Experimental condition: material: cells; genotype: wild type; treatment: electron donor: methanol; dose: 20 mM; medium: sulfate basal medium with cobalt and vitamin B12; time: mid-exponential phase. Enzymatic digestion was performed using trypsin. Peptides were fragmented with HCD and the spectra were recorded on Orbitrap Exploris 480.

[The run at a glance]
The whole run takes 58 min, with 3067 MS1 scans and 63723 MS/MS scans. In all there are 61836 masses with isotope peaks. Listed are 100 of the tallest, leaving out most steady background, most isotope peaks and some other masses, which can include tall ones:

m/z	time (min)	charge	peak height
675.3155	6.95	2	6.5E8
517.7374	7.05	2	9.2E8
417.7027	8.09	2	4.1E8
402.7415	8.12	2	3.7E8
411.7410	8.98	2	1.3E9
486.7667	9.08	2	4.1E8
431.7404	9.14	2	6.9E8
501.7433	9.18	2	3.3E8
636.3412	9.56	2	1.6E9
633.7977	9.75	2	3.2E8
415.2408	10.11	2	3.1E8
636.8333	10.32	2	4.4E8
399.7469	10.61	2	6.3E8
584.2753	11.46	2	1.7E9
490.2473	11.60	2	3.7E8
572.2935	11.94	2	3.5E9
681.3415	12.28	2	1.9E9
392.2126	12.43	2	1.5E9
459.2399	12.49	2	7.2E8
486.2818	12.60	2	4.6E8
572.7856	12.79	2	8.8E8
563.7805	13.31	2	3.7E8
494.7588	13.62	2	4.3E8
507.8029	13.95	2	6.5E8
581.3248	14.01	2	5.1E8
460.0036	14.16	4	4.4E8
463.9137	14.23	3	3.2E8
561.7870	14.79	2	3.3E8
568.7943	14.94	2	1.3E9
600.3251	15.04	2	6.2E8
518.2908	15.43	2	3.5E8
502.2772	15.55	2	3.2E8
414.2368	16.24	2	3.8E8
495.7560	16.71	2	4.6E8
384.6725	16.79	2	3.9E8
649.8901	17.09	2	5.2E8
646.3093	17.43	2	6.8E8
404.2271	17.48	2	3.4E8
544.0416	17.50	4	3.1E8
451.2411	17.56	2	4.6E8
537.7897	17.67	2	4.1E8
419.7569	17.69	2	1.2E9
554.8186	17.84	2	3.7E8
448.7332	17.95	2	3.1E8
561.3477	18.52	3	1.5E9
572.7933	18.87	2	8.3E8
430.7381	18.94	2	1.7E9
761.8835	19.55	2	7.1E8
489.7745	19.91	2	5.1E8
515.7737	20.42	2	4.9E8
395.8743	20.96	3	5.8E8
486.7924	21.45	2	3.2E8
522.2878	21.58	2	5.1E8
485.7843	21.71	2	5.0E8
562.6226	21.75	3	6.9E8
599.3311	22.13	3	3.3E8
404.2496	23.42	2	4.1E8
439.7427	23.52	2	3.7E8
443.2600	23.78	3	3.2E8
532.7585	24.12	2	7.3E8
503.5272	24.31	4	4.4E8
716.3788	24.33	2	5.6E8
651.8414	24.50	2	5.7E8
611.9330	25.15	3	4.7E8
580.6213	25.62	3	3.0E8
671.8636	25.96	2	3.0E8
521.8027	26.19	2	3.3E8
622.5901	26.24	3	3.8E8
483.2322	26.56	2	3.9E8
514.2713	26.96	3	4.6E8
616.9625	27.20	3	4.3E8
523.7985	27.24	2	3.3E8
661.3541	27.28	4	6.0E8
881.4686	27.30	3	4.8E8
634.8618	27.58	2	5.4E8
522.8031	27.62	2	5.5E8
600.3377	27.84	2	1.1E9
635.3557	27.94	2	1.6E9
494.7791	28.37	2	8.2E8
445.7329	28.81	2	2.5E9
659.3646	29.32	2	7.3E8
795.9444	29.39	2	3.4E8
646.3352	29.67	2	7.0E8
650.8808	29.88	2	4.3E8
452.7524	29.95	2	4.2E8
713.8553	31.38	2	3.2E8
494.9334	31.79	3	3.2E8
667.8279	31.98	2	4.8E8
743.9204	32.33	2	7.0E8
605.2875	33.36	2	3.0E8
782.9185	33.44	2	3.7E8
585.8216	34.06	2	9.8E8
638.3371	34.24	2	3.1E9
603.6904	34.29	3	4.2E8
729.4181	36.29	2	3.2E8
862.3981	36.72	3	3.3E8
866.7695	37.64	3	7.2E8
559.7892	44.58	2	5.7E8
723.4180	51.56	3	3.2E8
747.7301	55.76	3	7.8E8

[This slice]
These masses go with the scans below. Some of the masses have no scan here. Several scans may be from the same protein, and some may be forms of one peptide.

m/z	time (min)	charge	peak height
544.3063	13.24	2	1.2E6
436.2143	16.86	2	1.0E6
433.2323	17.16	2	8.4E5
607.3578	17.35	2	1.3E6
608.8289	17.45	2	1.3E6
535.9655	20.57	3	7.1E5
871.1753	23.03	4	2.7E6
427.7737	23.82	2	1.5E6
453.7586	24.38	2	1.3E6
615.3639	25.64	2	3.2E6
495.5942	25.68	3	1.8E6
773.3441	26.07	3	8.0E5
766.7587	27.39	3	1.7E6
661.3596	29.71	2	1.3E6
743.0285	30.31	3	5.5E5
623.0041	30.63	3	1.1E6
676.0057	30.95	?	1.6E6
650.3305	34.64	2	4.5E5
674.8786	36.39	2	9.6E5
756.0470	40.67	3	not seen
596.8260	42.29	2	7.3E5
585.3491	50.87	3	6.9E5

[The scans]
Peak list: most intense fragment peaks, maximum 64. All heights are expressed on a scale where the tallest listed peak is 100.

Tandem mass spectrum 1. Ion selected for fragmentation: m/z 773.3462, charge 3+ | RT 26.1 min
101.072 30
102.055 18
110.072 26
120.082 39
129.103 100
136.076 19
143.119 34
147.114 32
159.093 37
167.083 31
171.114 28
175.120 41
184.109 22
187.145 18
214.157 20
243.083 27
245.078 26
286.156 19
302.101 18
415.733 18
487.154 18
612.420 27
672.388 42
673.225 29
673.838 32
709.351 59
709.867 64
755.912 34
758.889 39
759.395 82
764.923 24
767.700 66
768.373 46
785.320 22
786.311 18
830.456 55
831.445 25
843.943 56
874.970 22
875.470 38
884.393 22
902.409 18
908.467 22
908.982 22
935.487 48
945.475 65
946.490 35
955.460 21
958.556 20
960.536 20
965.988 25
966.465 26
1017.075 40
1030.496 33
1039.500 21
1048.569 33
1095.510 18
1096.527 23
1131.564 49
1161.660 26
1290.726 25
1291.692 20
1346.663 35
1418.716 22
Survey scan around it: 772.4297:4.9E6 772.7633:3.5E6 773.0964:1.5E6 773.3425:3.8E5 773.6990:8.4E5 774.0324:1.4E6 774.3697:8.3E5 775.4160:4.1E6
Interpretation: (-17.03)-QM(+15.99)EDEGLVASQWDASGSGPAKR, probability 0.90
From: PadR family transcriptional regulator (C3Y92_01200, A0A4P6HLG6, Solidesulfovibrio carbinolicus)
Annotation: y1 175.120 | y7 672.388 | y9 830.456 | y9++ 415.733 | y10 945.475 | y11 1131.564 | y13 1346.663 | y13++ 673.838 | y14++ 709.351 | y15++ 758.889 | y17++ 843.943 | y18++ 908.467 | y19++ 965.988 | y20++ 1030.496 | y21-NH3++ 1095.510 | int(DEG) 302.101 | Imm-Q 101.072 | Imm-E 102.055 | Imm-W 159.093

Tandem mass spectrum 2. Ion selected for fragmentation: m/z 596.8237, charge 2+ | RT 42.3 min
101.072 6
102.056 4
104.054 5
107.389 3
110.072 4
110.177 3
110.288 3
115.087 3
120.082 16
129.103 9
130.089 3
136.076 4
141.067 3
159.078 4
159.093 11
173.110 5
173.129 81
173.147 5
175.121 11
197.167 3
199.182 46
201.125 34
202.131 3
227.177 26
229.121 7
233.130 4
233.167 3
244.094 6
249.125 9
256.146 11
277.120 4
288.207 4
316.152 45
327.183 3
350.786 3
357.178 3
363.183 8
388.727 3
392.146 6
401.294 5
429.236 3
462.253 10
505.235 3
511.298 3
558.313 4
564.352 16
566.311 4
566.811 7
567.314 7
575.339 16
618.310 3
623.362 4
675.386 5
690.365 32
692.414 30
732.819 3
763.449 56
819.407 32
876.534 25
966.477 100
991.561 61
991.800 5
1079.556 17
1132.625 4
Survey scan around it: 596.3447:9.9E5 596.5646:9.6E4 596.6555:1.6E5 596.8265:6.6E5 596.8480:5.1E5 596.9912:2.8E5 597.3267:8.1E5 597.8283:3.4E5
Interpretation: ILFEDLVMGR, probability 0.99
From: Transcription-repair-coupling factor (mfd, A0A4P6HK71, Solidesulfovibrio carbinolicus)
Annotation: y1 175.121 | y3 363.183 | y4 462.253 | y5 575.339 | y6 690.365 | y7 819.407 | y8 966.477 | y9 1079.556 | b2 227.177 | b5 618.310 | y5-NH3 558.313 | a2 199.182 | int(FED) 392.146 | int(LFED) 505.235 | Imm-E 102.056 | Imm-M 104.054 | Imm-F 120.082
Likely interfering peptide: SLDLAQYLLR (2+), giving b2 201.125 | y2 288.207 | b3 316.152 | b4 429.236 | y4 564.352 | y5 692.414 | y6 763.449 | y7 876.534 | y8 991.561

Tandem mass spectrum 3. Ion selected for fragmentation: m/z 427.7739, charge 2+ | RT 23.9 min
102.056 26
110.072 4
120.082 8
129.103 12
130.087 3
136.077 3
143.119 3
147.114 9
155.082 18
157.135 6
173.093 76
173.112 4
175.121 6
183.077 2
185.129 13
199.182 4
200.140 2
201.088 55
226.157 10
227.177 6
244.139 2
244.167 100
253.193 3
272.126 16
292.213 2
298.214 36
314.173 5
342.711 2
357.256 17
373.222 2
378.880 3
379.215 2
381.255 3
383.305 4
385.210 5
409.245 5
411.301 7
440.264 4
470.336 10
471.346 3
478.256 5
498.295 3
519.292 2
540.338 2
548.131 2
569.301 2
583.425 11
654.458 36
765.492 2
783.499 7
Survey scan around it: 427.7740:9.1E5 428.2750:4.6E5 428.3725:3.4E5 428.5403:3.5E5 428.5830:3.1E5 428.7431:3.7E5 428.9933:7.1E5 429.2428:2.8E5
Interpretation: AEALLIPK, probability 0.99
From: Glycosyl transferase (C3Y92_14520, A0A4P6HMF7, Solidesulfovibrio carbinolicus)
Annotation: y1 147.114 | y2 244.167 | y3 357.256 | y4 470.336 | y5 583.425 | y5++ 292.213 | y6 654.458 | y7 783.499 | b2 201.088 | b3 272.126 | b4 385.210 | b5 498.295 | y1-H2O 129.103 | y1-NH3 130.087 | y2-H2O 226.157 | y7-H2O 765.492 | b2-H2O 183.077 | a2 173.093 | int(AL-CO) 157.135 | int(AL) 185.129 | int(LL-CO) 199.182 | int(LL) 227.177 | int(ALL) 298.214 | int(EAL) 314.173 | int(ALLI) 411.301 | Imm-E 102.056

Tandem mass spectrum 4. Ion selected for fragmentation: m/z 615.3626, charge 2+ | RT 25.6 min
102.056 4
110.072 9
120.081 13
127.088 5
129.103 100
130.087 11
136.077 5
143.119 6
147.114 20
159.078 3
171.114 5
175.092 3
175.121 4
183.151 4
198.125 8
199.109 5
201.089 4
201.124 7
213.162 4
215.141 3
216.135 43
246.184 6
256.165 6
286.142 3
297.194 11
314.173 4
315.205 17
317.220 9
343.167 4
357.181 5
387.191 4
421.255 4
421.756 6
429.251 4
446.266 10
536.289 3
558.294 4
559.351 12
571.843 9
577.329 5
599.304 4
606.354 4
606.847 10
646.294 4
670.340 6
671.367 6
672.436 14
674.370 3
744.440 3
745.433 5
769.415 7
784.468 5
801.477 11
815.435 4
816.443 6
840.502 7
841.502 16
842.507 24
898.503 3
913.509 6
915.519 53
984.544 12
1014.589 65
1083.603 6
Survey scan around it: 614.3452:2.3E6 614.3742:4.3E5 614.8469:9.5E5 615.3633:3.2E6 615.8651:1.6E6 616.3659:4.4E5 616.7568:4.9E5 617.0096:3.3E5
Interpretation: SKVNEILEAVK, probability 0.99
From: Large ribosomal subunit protein bL12 (rplL, A0A1M4YWK0, Desulfofundulus australicus)
Annotation: y1 147.114 | y2 246.184 | y3 317.220 | y4 446.266 | y5 559.351 | y6 672.436 | y7 801.477 | y8 915.519 | y9 1014.589 | y10++ 571.843 | b2 216.135 | b3 315.205 | b4 429.251 | b5 558.294 | b6 671.367 | b7 784.468 | b8 913.509 | b9 984.544 | b10 1083.603 | y1-H2O 129.103 | y1-NH3 130.087 | y8-NH3 898.503 | b2-H2O 198.125 | b2-NH3 199.109 | b3-H2O 297.194 | p-H2O++ 606.354 | p-NH3++ 606.847 | int(AV-CO) 143.119 | int(AV) 171.114 | int(EA) 201.089 | int(LEA) 314.173 | int(NEI) 357.181 | Imm-E 102.056

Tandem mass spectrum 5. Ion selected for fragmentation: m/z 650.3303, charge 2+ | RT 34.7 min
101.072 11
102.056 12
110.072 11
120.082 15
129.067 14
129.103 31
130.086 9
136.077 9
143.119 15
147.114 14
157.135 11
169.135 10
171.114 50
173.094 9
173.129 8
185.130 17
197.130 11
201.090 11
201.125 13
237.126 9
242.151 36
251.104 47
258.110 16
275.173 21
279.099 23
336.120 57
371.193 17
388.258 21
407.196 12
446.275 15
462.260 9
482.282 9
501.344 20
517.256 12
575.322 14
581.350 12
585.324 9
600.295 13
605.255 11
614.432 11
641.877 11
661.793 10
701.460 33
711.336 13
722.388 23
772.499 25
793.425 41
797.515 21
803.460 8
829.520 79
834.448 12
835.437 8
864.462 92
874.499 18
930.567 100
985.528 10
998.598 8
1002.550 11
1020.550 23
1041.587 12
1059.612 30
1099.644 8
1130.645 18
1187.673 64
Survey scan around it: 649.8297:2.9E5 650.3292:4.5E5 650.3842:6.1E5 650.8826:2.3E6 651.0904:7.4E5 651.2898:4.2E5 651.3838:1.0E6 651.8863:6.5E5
Interpretation: DYGVAAFEGLTR at M+1, probability 0.99
From: Transcription-repair-coupling factor (mfd, A0A4P6HK71, Solidesulfovibrio carbinolicus)
Annotation: y4 446.275 | y5 575.322 | y6 722.388 | y7 793.425 | y8 864.462 | y10 1020.550 | b2 279.099 | b3 336.120 | y10-H2O 1002.550 | a2 251.104 | int(VAA) 242.151 | Imm-E 102.056 | Imm-F 120.082 | Imm-Y 136.077

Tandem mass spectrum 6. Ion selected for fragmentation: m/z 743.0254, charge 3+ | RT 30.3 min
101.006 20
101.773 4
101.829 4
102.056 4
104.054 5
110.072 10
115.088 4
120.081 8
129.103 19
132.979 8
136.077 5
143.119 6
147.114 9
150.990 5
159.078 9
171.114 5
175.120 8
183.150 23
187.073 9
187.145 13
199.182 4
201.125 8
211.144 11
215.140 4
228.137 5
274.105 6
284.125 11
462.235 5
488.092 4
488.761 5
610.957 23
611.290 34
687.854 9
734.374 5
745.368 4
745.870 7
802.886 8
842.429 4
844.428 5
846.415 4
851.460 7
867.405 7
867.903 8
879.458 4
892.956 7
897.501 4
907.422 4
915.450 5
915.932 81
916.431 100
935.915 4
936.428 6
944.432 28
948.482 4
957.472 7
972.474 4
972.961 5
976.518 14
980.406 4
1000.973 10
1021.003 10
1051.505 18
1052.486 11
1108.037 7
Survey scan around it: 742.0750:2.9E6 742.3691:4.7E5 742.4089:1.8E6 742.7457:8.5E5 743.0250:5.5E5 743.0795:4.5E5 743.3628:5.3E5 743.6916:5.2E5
Interpretation: GEPLPEDDTVAHDFELMRR, probability 0.99
From: Glycosyl transferase (C3Y92_14520, A0A4P6HMF7, Solidesulfovibrio carbinolicus)
Annotation: y1 175.120 | y6 851.460 | y11++ 687.854 | y12++ 745.368 | y13++ 802.886 | y14++ 867.405 | y15++ 915.932 | y16++ 972.474 | y17++ 1021.003 | b2 187.073 | b3 284.125 | y7-H2O 948.482 | y15-NH3++ 907.422 | a2 159.078 | Imm-E 102.056 | Imm-M 104.054 | Imm-H 110.072 | Imm-F 120.081 | y12++ iso1 745.870 | y14++ iso1 867.903 | y15++ iso1 916.431

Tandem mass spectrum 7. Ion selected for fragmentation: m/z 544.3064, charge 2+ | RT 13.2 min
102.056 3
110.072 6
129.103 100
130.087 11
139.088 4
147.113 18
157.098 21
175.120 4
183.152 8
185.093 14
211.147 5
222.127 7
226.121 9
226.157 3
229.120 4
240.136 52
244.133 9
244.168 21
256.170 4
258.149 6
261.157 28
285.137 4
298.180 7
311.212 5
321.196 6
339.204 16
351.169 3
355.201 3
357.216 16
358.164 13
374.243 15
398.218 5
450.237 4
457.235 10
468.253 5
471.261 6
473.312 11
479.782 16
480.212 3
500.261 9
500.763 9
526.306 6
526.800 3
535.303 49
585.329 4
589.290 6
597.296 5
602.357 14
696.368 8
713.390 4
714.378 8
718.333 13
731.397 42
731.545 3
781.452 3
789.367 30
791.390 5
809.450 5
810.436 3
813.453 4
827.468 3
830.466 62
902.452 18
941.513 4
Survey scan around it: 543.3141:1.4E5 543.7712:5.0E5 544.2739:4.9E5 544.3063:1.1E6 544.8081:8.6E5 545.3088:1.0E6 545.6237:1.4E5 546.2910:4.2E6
Interpretation: EKVEEVLNK, probability 0.99
From: NifU-like domain-containing protein (SAMN02745219_02344, A0A1M6IIW1, Desulfofundulus thermosubterraneus)
Annotation: y1 147.113 | y2 261.157 | y3 374.243 | y4 473.312 | y5 602.357 | y6 731.397 | y7 830.466 | y8++ 479.782 | b2 258.149 | b3 357.216 | b6 714.378 | b7 827.468 | b8 941.513 | b8++ 471.261 | y1-H2O 129.103 | y1-NH3 130.087 | y2-NH3 244.133 | y5-NH3 585.329 | y6-H2O 713.390 | y7-NH3 813.453 | b2-H2O 240.136 | b3-H2O 339.204 | b4-H2O 468.253 | b5-H2O 597.296 | b6-H2O 696.368 | b7-H2O 809.450 | b7-NH3 810.436 | a1 102.056 | p-H2O++ 535.303 | int(VE) 229.120 | int(VEE) 358.164 | int(VEEV) 457.235

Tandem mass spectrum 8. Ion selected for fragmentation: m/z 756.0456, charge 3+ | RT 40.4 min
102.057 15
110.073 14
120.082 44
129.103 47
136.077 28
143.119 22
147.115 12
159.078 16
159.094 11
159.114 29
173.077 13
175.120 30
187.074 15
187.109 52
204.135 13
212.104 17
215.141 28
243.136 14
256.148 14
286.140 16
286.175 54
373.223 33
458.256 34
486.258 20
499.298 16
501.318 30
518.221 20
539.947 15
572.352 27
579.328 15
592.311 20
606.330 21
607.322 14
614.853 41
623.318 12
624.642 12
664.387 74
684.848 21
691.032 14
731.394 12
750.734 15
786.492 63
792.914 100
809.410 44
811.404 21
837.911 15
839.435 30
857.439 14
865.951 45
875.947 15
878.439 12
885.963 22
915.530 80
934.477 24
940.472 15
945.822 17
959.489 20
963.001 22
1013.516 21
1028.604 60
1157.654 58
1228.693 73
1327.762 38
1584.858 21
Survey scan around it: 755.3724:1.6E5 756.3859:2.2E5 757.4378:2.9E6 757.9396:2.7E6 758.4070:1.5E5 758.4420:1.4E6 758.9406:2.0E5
Interpretation: unknown

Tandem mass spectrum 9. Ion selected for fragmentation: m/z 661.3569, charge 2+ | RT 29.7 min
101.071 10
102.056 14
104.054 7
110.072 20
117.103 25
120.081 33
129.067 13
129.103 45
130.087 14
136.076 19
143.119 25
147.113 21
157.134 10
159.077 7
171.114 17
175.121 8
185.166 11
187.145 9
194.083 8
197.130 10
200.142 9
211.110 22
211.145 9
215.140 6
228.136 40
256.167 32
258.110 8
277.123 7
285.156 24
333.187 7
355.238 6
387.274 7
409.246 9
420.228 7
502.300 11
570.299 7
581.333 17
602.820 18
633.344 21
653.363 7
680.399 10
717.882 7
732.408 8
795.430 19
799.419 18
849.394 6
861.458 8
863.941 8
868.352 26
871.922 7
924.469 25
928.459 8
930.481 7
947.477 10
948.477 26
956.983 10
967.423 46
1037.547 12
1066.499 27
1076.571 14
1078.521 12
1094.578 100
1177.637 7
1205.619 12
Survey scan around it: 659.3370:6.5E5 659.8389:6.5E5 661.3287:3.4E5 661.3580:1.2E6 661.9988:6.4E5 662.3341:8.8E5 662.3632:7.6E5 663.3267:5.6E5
Interpretation: VQGLEDVTAYVK, probability 0.99
From: Transcription-repair-coupling factor (mfd, A0A4P6HK71, Solidesulfovibrio carbinolicus)
Annotation: y1 147.113 | y3 409.246 | y5 581.333 | y6 680.399 | y7 795.430 | y8 924.469 | y9 1037.547 | y10 1094.578 | b2 228.136 | b3 285.156 | y1-H2O 129.103 | y1-NH3 130.087 | y10-H2O 1076.571 | y11-NH3 1205.619 | y11-H2O++ 602.820 | b2-NH3 211.110 | a2 200.142 | Imm-Q 101.071 | Imm-E 102.056 | Imm-Y 136.076

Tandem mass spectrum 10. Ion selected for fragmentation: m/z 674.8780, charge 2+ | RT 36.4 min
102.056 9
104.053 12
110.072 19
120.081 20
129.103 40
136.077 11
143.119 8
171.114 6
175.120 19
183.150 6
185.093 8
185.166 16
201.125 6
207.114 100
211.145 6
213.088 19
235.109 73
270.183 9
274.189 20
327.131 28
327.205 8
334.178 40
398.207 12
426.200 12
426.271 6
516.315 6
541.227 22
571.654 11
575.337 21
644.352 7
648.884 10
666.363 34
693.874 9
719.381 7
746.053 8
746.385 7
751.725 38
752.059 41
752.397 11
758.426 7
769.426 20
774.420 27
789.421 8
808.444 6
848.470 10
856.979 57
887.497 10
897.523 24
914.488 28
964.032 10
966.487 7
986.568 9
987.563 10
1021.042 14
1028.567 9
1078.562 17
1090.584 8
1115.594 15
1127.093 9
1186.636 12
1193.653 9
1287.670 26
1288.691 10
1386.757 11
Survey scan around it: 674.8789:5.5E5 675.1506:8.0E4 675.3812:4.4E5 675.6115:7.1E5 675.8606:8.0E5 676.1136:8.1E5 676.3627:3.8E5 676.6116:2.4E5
Compared with scan 2, this peptide measures about 156.11 Da heavier. Shared peaks include that scan's y1, y5 and y8. Shifted by that mass: scan 2's b5 to 774.420 (b6 here).
Interpretation: RILFEDLVMGR, probability 0.90
From: Transcription-repair-coupling factor (mfd, A0A4P6HK71, Solidesulfovibrio carbinolicus)
Annotation: y1 175.120 | y5 575.337 | y8 966.487 | b6 774.420 | b7 887.497 | b8 986.568 | p-NH3++ 666.363 | Imm-E 102.056 | Imm-M 104.053 | Imm-F 120.081 | b8 iso1 987.563

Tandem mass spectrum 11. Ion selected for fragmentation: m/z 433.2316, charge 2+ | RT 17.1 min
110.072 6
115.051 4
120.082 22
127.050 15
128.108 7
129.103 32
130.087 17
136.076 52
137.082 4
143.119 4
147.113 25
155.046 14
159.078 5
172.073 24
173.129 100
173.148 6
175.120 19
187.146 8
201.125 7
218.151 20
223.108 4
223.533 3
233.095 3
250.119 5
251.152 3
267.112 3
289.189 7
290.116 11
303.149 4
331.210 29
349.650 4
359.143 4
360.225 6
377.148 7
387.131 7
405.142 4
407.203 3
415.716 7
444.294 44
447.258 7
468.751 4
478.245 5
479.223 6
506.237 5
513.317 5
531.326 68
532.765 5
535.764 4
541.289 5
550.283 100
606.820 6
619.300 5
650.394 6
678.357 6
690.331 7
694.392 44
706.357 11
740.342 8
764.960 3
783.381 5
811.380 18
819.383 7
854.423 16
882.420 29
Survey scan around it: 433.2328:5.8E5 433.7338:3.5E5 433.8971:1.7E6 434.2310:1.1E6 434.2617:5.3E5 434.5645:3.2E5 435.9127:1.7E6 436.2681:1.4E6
Interpretation: GNYSLGVR, probability 0.99
From: Large ribosomal subunit protein uL5 (rplE, A0A1M6G908, Desulfofundulus thermosubterraneus)
Annotation: y1 175.120 | y3 331.210 | y4 444.294 | y5 531.326 | y6 694.392 | b2 172.073 | y5-H2O 513.317 | b2-NH3 155.046 | b4-NH3 405.142 | Imm-Y 136.076
Likely interfering peptide: SIYRGEFSAAAK (3+), giving y1 147.113 | b2 201.125 | y2 218.151 | y3 289.189 | y4 360.225 | y5 447.258 | b6 706.357

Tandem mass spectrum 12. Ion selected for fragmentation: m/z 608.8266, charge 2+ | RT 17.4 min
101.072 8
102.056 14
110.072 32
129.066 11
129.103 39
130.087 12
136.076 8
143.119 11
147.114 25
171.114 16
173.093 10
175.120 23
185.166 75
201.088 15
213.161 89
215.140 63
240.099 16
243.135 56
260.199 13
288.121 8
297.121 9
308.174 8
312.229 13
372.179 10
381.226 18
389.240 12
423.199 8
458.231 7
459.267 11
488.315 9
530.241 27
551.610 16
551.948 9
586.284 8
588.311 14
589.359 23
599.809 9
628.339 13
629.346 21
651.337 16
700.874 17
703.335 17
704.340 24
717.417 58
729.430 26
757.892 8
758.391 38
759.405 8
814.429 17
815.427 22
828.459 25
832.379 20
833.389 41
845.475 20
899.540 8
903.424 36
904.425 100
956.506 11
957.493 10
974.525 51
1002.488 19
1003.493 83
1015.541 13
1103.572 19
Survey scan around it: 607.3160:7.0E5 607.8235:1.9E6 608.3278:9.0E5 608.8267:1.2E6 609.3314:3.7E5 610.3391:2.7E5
Interpretation: LEEQGATVEIK, probability 0.99
From: Large ribosomal subunit protein bL12 (rplL, A0A1M4YWK0, Desulfofundulus australicus)
Annotation: y1 147.114 | y2 260.199 | y3 389.240 | y4 488.315 | y5 589.359 | y7 717.417 | y8 845.475 | y9 974.525 | y10 1103.572 | b2 243.135 | b3 372.179 | y1-H2O 129.103 | y1-NH3 130.087 | y8-NH3 828.459 | y9-H2O 956.506 | y9-NH3 957.493 | a2 215.140 | Imm-Q 101.072 | Imm-E 102.056

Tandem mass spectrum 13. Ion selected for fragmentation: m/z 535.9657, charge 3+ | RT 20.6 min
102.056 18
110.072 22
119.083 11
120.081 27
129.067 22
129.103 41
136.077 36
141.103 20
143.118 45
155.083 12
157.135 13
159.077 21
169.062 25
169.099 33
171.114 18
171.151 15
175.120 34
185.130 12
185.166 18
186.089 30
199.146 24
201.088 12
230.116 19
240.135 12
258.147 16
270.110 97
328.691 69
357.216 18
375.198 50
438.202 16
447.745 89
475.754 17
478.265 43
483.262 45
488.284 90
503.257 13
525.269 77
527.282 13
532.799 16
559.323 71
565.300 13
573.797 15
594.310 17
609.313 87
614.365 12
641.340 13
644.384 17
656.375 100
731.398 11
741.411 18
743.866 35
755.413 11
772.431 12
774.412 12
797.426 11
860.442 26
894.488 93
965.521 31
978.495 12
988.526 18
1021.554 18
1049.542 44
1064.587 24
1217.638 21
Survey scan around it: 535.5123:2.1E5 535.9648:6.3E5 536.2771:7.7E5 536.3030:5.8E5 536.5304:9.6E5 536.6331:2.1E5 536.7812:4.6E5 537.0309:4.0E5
Interpretation: GQSAVVVAPGVHELSR, probability 0.90
From: Transcription-repair-coupling factor (mfd, A0A4P6HK71, Solidesulfovibrio carbinolicus)
Annotation: y1 175.120 | y5 641.340 | y7 797.426 | y8 894.488 | y8++ 447.745 | y9 965.521 | y9++ 483.262 | y10 1064.587 | y10++ 532.799 | b2 186.089 | b2-NH3 169.062 | b6-NH3 525.269 | int(SAV-H2O) 240.135 | int(SAV) 258.147 | int(SAVV) 357.216 | Imm-E 102.056 | Imm-H 110.072
Likely interfering peptide: TQAHRPTWAPAPGDPALAER (4+), giving b2 230.116 | y3 375.198 | y4 488.284 | y5 559.323 | b5 594.310 | y6 656.375 | b8 978.495

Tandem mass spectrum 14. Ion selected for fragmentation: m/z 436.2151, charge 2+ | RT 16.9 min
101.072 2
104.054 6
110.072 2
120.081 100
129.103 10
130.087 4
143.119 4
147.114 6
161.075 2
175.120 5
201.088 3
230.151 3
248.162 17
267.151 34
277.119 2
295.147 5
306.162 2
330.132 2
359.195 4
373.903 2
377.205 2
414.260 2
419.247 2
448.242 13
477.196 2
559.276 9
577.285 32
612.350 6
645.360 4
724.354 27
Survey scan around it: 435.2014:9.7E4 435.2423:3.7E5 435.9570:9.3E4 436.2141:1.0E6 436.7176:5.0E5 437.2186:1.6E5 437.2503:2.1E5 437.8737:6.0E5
Interpretation: FFEAETK, probability 0.99
From: Transcription-repair-coupling factor (mfd, A0A4P6HK71, Solidesulfovibrio carbinolicus)
Annotation: y1 147.114 | y2 248.162 | y3 377.205 | y4 448.242 | y5 577.285 | y6 724.354 | b2 295.147 | y1-H2O 129.103 | y1-NH3 130.087 | y2-H2O 230.151 | y3-H2O 359.195 | y5-H2O 559.276 | a2 267.151 | int(EA) 201.088 | int(FE) 277.119 | int(EAE) 330.132 | Imm-F 120.081

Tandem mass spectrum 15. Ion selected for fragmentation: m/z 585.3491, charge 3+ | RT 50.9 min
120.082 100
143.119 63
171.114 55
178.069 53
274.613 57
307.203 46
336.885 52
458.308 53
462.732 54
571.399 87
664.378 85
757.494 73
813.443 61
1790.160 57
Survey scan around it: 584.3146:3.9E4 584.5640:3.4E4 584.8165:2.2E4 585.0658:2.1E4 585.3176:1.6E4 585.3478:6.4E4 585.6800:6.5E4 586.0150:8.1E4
Interpretation: GLERDELLASVIGLLR, probability 0.90
From: Glycosyl transferase (C3Y92_14520, A0A4P6HMF7, Solidesulfovibrio carbinolicus)
Annotation: y4 458.308 | y5 571.399 | y7 757.494 | b2 171.114 | a2 143.119

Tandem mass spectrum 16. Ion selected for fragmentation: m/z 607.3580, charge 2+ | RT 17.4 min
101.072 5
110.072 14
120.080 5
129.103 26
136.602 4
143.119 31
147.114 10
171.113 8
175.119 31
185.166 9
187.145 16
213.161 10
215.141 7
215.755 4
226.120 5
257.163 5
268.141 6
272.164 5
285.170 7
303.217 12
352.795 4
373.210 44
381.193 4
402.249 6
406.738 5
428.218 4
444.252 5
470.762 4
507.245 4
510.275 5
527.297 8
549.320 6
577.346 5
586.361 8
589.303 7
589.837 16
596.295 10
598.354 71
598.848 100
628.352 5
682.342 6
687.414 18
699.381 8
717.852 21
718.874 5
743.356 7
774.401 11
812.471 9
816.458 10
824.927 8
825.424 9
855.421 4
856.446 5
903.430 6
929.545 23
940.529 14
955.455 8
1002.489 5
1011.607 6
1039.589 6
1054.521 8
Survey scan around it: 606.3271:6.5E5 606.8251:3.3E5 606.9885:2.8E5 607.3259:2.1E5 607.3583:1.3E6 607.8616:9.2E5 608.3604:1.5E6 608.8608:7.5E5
Interpretation: QRLETALQVR, probability 0.99
From: Transcription-repair-coupling factor (mfd, A0A4P6HK71, Solidesulfovibrio carbinolicus)
Annotation: y1 175.119 | y3 402.249 | y5 586.361 | y6 687.414 | y7 816.458 | y8 929.545 | b2 285.170 | b4 527.297 | b5 628.352 | b6 699.381 | b7 812.471 | b7++ 406.738 | b8 940.529 | b8++ 470.762 | b9 1039.589 | y2-NH3 257.163 | b2-NH3 268.141 | b4-NH3 510.275 | b6-NH3 682.342 | a1 101.072 | p-H2O++ 598.354 | p-NH3++ 598.848

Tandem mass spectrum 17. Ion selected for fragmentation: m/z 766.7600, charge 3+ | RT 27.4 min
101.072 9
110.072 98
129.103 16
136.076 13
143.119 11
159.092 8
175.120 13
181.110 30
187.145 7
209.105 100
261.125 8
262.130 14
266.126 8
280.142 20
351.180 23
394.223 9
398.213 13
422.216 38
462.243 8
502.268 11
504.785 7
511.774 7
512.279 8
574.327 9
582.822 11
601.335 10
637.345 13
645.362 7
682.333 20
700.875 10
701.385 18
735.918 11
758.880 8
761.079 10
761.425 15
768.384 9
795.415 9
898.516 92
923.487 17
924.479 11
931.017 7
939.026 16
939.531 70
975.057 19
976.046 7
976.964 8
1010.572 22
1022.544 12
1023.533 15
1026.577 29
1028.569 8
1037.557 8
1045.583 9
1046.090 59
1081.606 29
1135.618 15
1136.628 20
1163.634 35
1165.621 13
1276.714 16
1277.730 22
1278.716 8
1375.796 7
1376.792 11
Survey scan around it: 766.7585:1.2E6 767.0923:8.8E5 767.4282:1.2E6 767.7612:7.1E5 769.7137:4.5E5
Interpretation: HAAAAPYIQVIHQPNLGLSAAR, probability 0.99
From: Glycosyl transferase (C3Y92_14520, A0A4P6HMF7, Solidesulfovibrio carbinolicus)
Annotation: y1 175.120 | y6 574.327 | y9 898.516 | y10 1026.577 | y11 1163.634 | y12 1276.714 | y13 1375.796 | y17++ 939.026 | y20++ 1045.583 | b2 209.105 | b3 280.142 | b4 351.180 | b5 422.216 | b7 682.333 | b8 795.415 | b8++ 398.213 | b9 923.487 | b9++ 462.243 | b10 1022.544 | b10++ 511.774 | b11 1135.618 | b13++ 700.875 | y10-H2O++ 504.785 | b3-H2O 262.130 | a2 181.110 | a5 394.223 | p-NH3+++ 761.079 | int(PY) 261.125 | int(HQ) 266.126 | int(PYIQ) 502.268 | int(PYIQV) 601.335 | Imm-Q 101.072 | Imm-H 110.072 | Imm-Y 136.076 | b10++ iso1 512.279 | b11 iso1 1136.628 | y13 iso1 1376.792

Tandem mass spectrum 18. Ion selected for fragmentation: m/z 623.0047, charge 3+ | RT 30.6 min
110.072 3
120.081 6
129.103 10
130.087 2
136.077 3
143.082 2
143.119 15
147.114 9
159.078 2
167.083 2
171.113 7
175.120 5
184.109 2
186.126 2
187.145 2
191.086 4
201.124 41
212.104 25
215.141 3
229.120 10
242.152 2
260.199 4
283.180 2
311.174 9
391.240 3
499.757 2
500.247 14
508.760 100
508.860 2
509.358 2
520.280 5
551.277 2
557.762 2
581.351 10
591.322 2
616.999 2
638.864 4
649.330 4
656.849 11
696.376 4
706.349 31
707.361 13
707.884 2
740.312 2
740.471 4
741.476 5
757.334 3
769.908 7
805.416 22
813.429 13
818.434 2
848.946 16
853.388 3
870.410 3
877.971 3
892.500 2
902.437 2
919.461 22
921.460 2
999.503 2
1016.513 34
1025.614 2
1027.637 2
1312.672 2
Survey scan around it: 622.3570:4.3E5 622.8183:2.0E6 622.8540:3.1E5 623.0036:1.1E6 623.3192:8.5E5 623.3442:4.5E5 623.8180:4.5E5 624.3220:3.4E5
Interpretation: GLASFDDIRPGDLVVHR, probability 0.99
From: Transcription-repair-coupling factor (mfd, A0A4P6HK71, Solidesulfovibrio carbinolicus)
Annotation: y1 175.120 | y8 892.500 | y10++ 581.351 | y11++ 638.864 | y12++ 696.376 | y13++ 769.908 | y14++ 813.429 | y15++ 848.946 | b2 171.113 | b3 242.152 | b4-H2O 311.174 | a2 143.119 | p-H2O+++ 616.999 | Imm-H 110.072 | Imm-F 120.081
Likely interfering peptide: DIPNVGEEMLK (2+), giving y1 147.114 | b2 229.120 | y2 260.199 | y3 391.240 | y4 520.280 | y5 649.330 | y6 706.349 | y7 805.416 | y8 919.461 | y9 1016.513

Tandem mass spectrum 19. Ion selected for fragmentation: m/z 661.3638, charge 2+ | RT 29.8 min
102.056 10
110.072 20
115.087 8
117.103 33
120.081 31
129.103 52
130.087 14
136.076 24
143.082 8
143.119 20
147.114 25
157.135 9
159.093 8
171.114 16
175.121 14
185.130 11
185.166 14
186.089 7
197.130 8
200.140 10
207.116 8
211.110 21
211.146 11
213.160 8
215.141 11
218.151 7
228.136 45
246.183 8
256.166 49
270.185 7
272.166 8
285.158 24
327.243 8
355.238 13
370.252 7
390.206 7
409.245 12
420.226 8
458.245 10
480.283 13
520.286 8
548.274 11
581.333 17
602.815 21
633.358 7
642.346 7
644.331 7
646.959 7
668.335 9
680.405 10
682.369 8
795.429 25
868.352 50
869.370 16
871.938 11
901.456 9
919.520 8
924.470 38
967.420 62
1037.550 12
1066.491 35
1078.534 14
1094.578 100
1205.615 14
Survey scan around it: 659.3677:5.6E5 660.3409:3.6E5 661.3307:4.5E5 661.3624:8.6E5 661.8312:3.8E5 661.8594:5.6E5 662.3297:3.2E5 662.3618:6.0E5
Same precursor as scan 9 and at about the same time. The peaks in common include that scan's y1, y3, y5, y6, y7, y8, y9 and y10.
Interpretation: VQGLEDVTAYVK, probability 0.90
From: Transcription-repair-coupling factor (mfd, A0A4P6HK71, Solidesulfovibrio carbinolicus)
Annotation: y1 147.114 | y2 246.183 | y3 409.245 | y4 480.283 | y5 581.333 | y6 680.405 | y7 795.429 | y8 924.470 | y9 1037.550 | y10 1094.578 | b2 228.136 | b3 285.158 | y1-H2O 129.103 | y1-NH3 130.087 | y11-NH3 1205.615 | y11-H2O++ 602.815 | b2-NH3 211.110 | a2 200.140 | Imm-E 102.056 | Imm-Y 136.076

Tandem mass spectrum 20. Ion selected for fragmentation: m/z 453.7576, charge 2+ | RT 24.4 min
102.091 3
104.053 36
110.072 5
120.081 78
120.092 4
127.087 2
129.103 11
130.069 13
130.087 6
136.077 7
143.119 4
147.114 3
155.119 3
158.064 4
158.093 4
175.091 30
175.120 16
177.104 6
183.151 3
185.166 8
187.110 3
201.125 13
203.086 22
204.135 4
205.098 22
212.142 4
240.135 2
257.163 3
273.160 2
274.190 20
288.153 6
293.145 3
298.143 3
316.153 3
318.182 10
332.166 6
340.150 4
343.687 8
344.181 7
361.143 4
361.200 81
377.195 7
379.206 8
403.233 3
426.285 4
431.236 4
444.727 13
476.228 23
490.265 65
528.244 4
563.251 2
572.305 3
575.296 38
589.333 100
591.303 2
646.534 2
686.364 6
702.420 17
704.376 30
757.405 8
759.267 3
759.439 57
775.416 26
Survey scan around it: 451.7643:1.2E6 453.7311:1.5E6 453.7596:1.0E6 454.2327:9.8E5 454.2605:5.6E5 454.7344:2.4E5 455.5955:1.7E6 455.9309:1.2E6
Interpretation: FGIVSEVR, probability 0.99
From: Glycosyl transferase (C3Y92_14520, A0A4P6HMF7, Solidesulfovibrio carbinolicus)
Annotation: y1 175.120 | y2 274.190 | y3 403.233 | y4 490.265 | y5 589.333 | y6 702.420 | y7 759.439 | b2 205.098 | b3 318.182 | y1-NH3 158.093 | y2-NH3 257.163 | y5-NH3 572.305 | a2 177.104 | int(VS) 187.110 | int(VSE-H2O) 298.143 | int(VSE) 316.153 | Imm-F 120.081

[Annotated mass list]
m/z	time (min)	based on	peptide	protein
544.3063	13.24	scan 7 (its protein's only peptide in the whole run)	EKVEEVLNK	NifU-like domain-containing protein (A0A1M6IIW1) (rests on one peptide)
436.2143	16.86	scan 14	FFEAETK	mfd
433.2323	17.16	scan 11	GNYSLGVR	rplE
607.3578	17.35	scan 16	QRLETALQVR	mfd
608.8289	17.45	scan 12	LEEQGATVEIK	rplL
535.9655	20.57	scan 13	GQSAVVVAPGVHELSR	mfd
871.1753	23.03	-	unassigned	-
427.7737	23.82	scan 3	AEALLIPK	Glycosyl transferase (A0A4P6HMF7)
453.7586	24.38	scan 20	FGIVSEVR	Glycosyl transferase (A0A4P6HMF7)
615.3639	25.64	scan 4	SKVNEILEAVK	rplL
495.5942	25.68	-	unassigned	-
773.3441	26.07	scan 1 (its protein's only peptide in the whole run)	(-17.03)-QM(+15.99)EDEGLVASQWDASGSGPAKR	PadR family transcriptional regulator (A0A4P6HLG6) (rests on one peptide)
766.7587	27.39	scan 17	HAAAAPYIQVIHQPNLGLSAAR	Glycosyl transferase (A0A4P6HMF7)
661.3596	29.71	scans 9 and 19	VQGLEDVTAYVK	mfd
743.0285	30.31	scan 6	GEPLPEDDTVAHDFELMRR	Glycosyl transferase (A0A4P6HMF7)
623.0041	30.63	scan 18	GLASFDDIRPGDLVVHR	mfd
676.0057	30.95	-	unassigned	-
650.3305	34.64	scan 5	DYGVAAFEGLTR at M+1	mfd
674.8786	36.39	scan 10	RILFEDLVMGR	mfd
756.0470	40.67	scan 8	unassigned	-
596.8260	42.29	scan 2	ILFEDLVMGR	mfd
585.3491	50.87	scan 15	GLERDELLASVIGLLR	Glycosyl transferase (A0A4P6HMF7)

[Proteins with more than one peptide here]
- Scans 2, 5, 9, 10, 13, 14, 16, 18 and 19: 8 peptides of Transcription-repair-coupling factor (mfd, A0A4P6HK71, Solidesulfovibrio carbinolicus). These scans cover residues 39-54, 250-259, 307-313, 340-350, 474-502 and 823-834 of its 1148 residues.
- Scans 3, 6, 15, 17 and 20: 5 peptides of Glycosyl transferase (C3Y92_14520, A0A4P6HMF7, Solidesulfovibrio carbinolicus). These scans cover residues 47-65, 277-284, 359-380, 529-536 and 729-744 of its 908 residues.
- Scans 4 and 12: 2 peptides of Large ribosomal subunit protein bL12 (rplL, A0A1M4YWK0, Desulfofundulus australicus). These scans cover residues 2-12 and 118-128 of its 128 residues.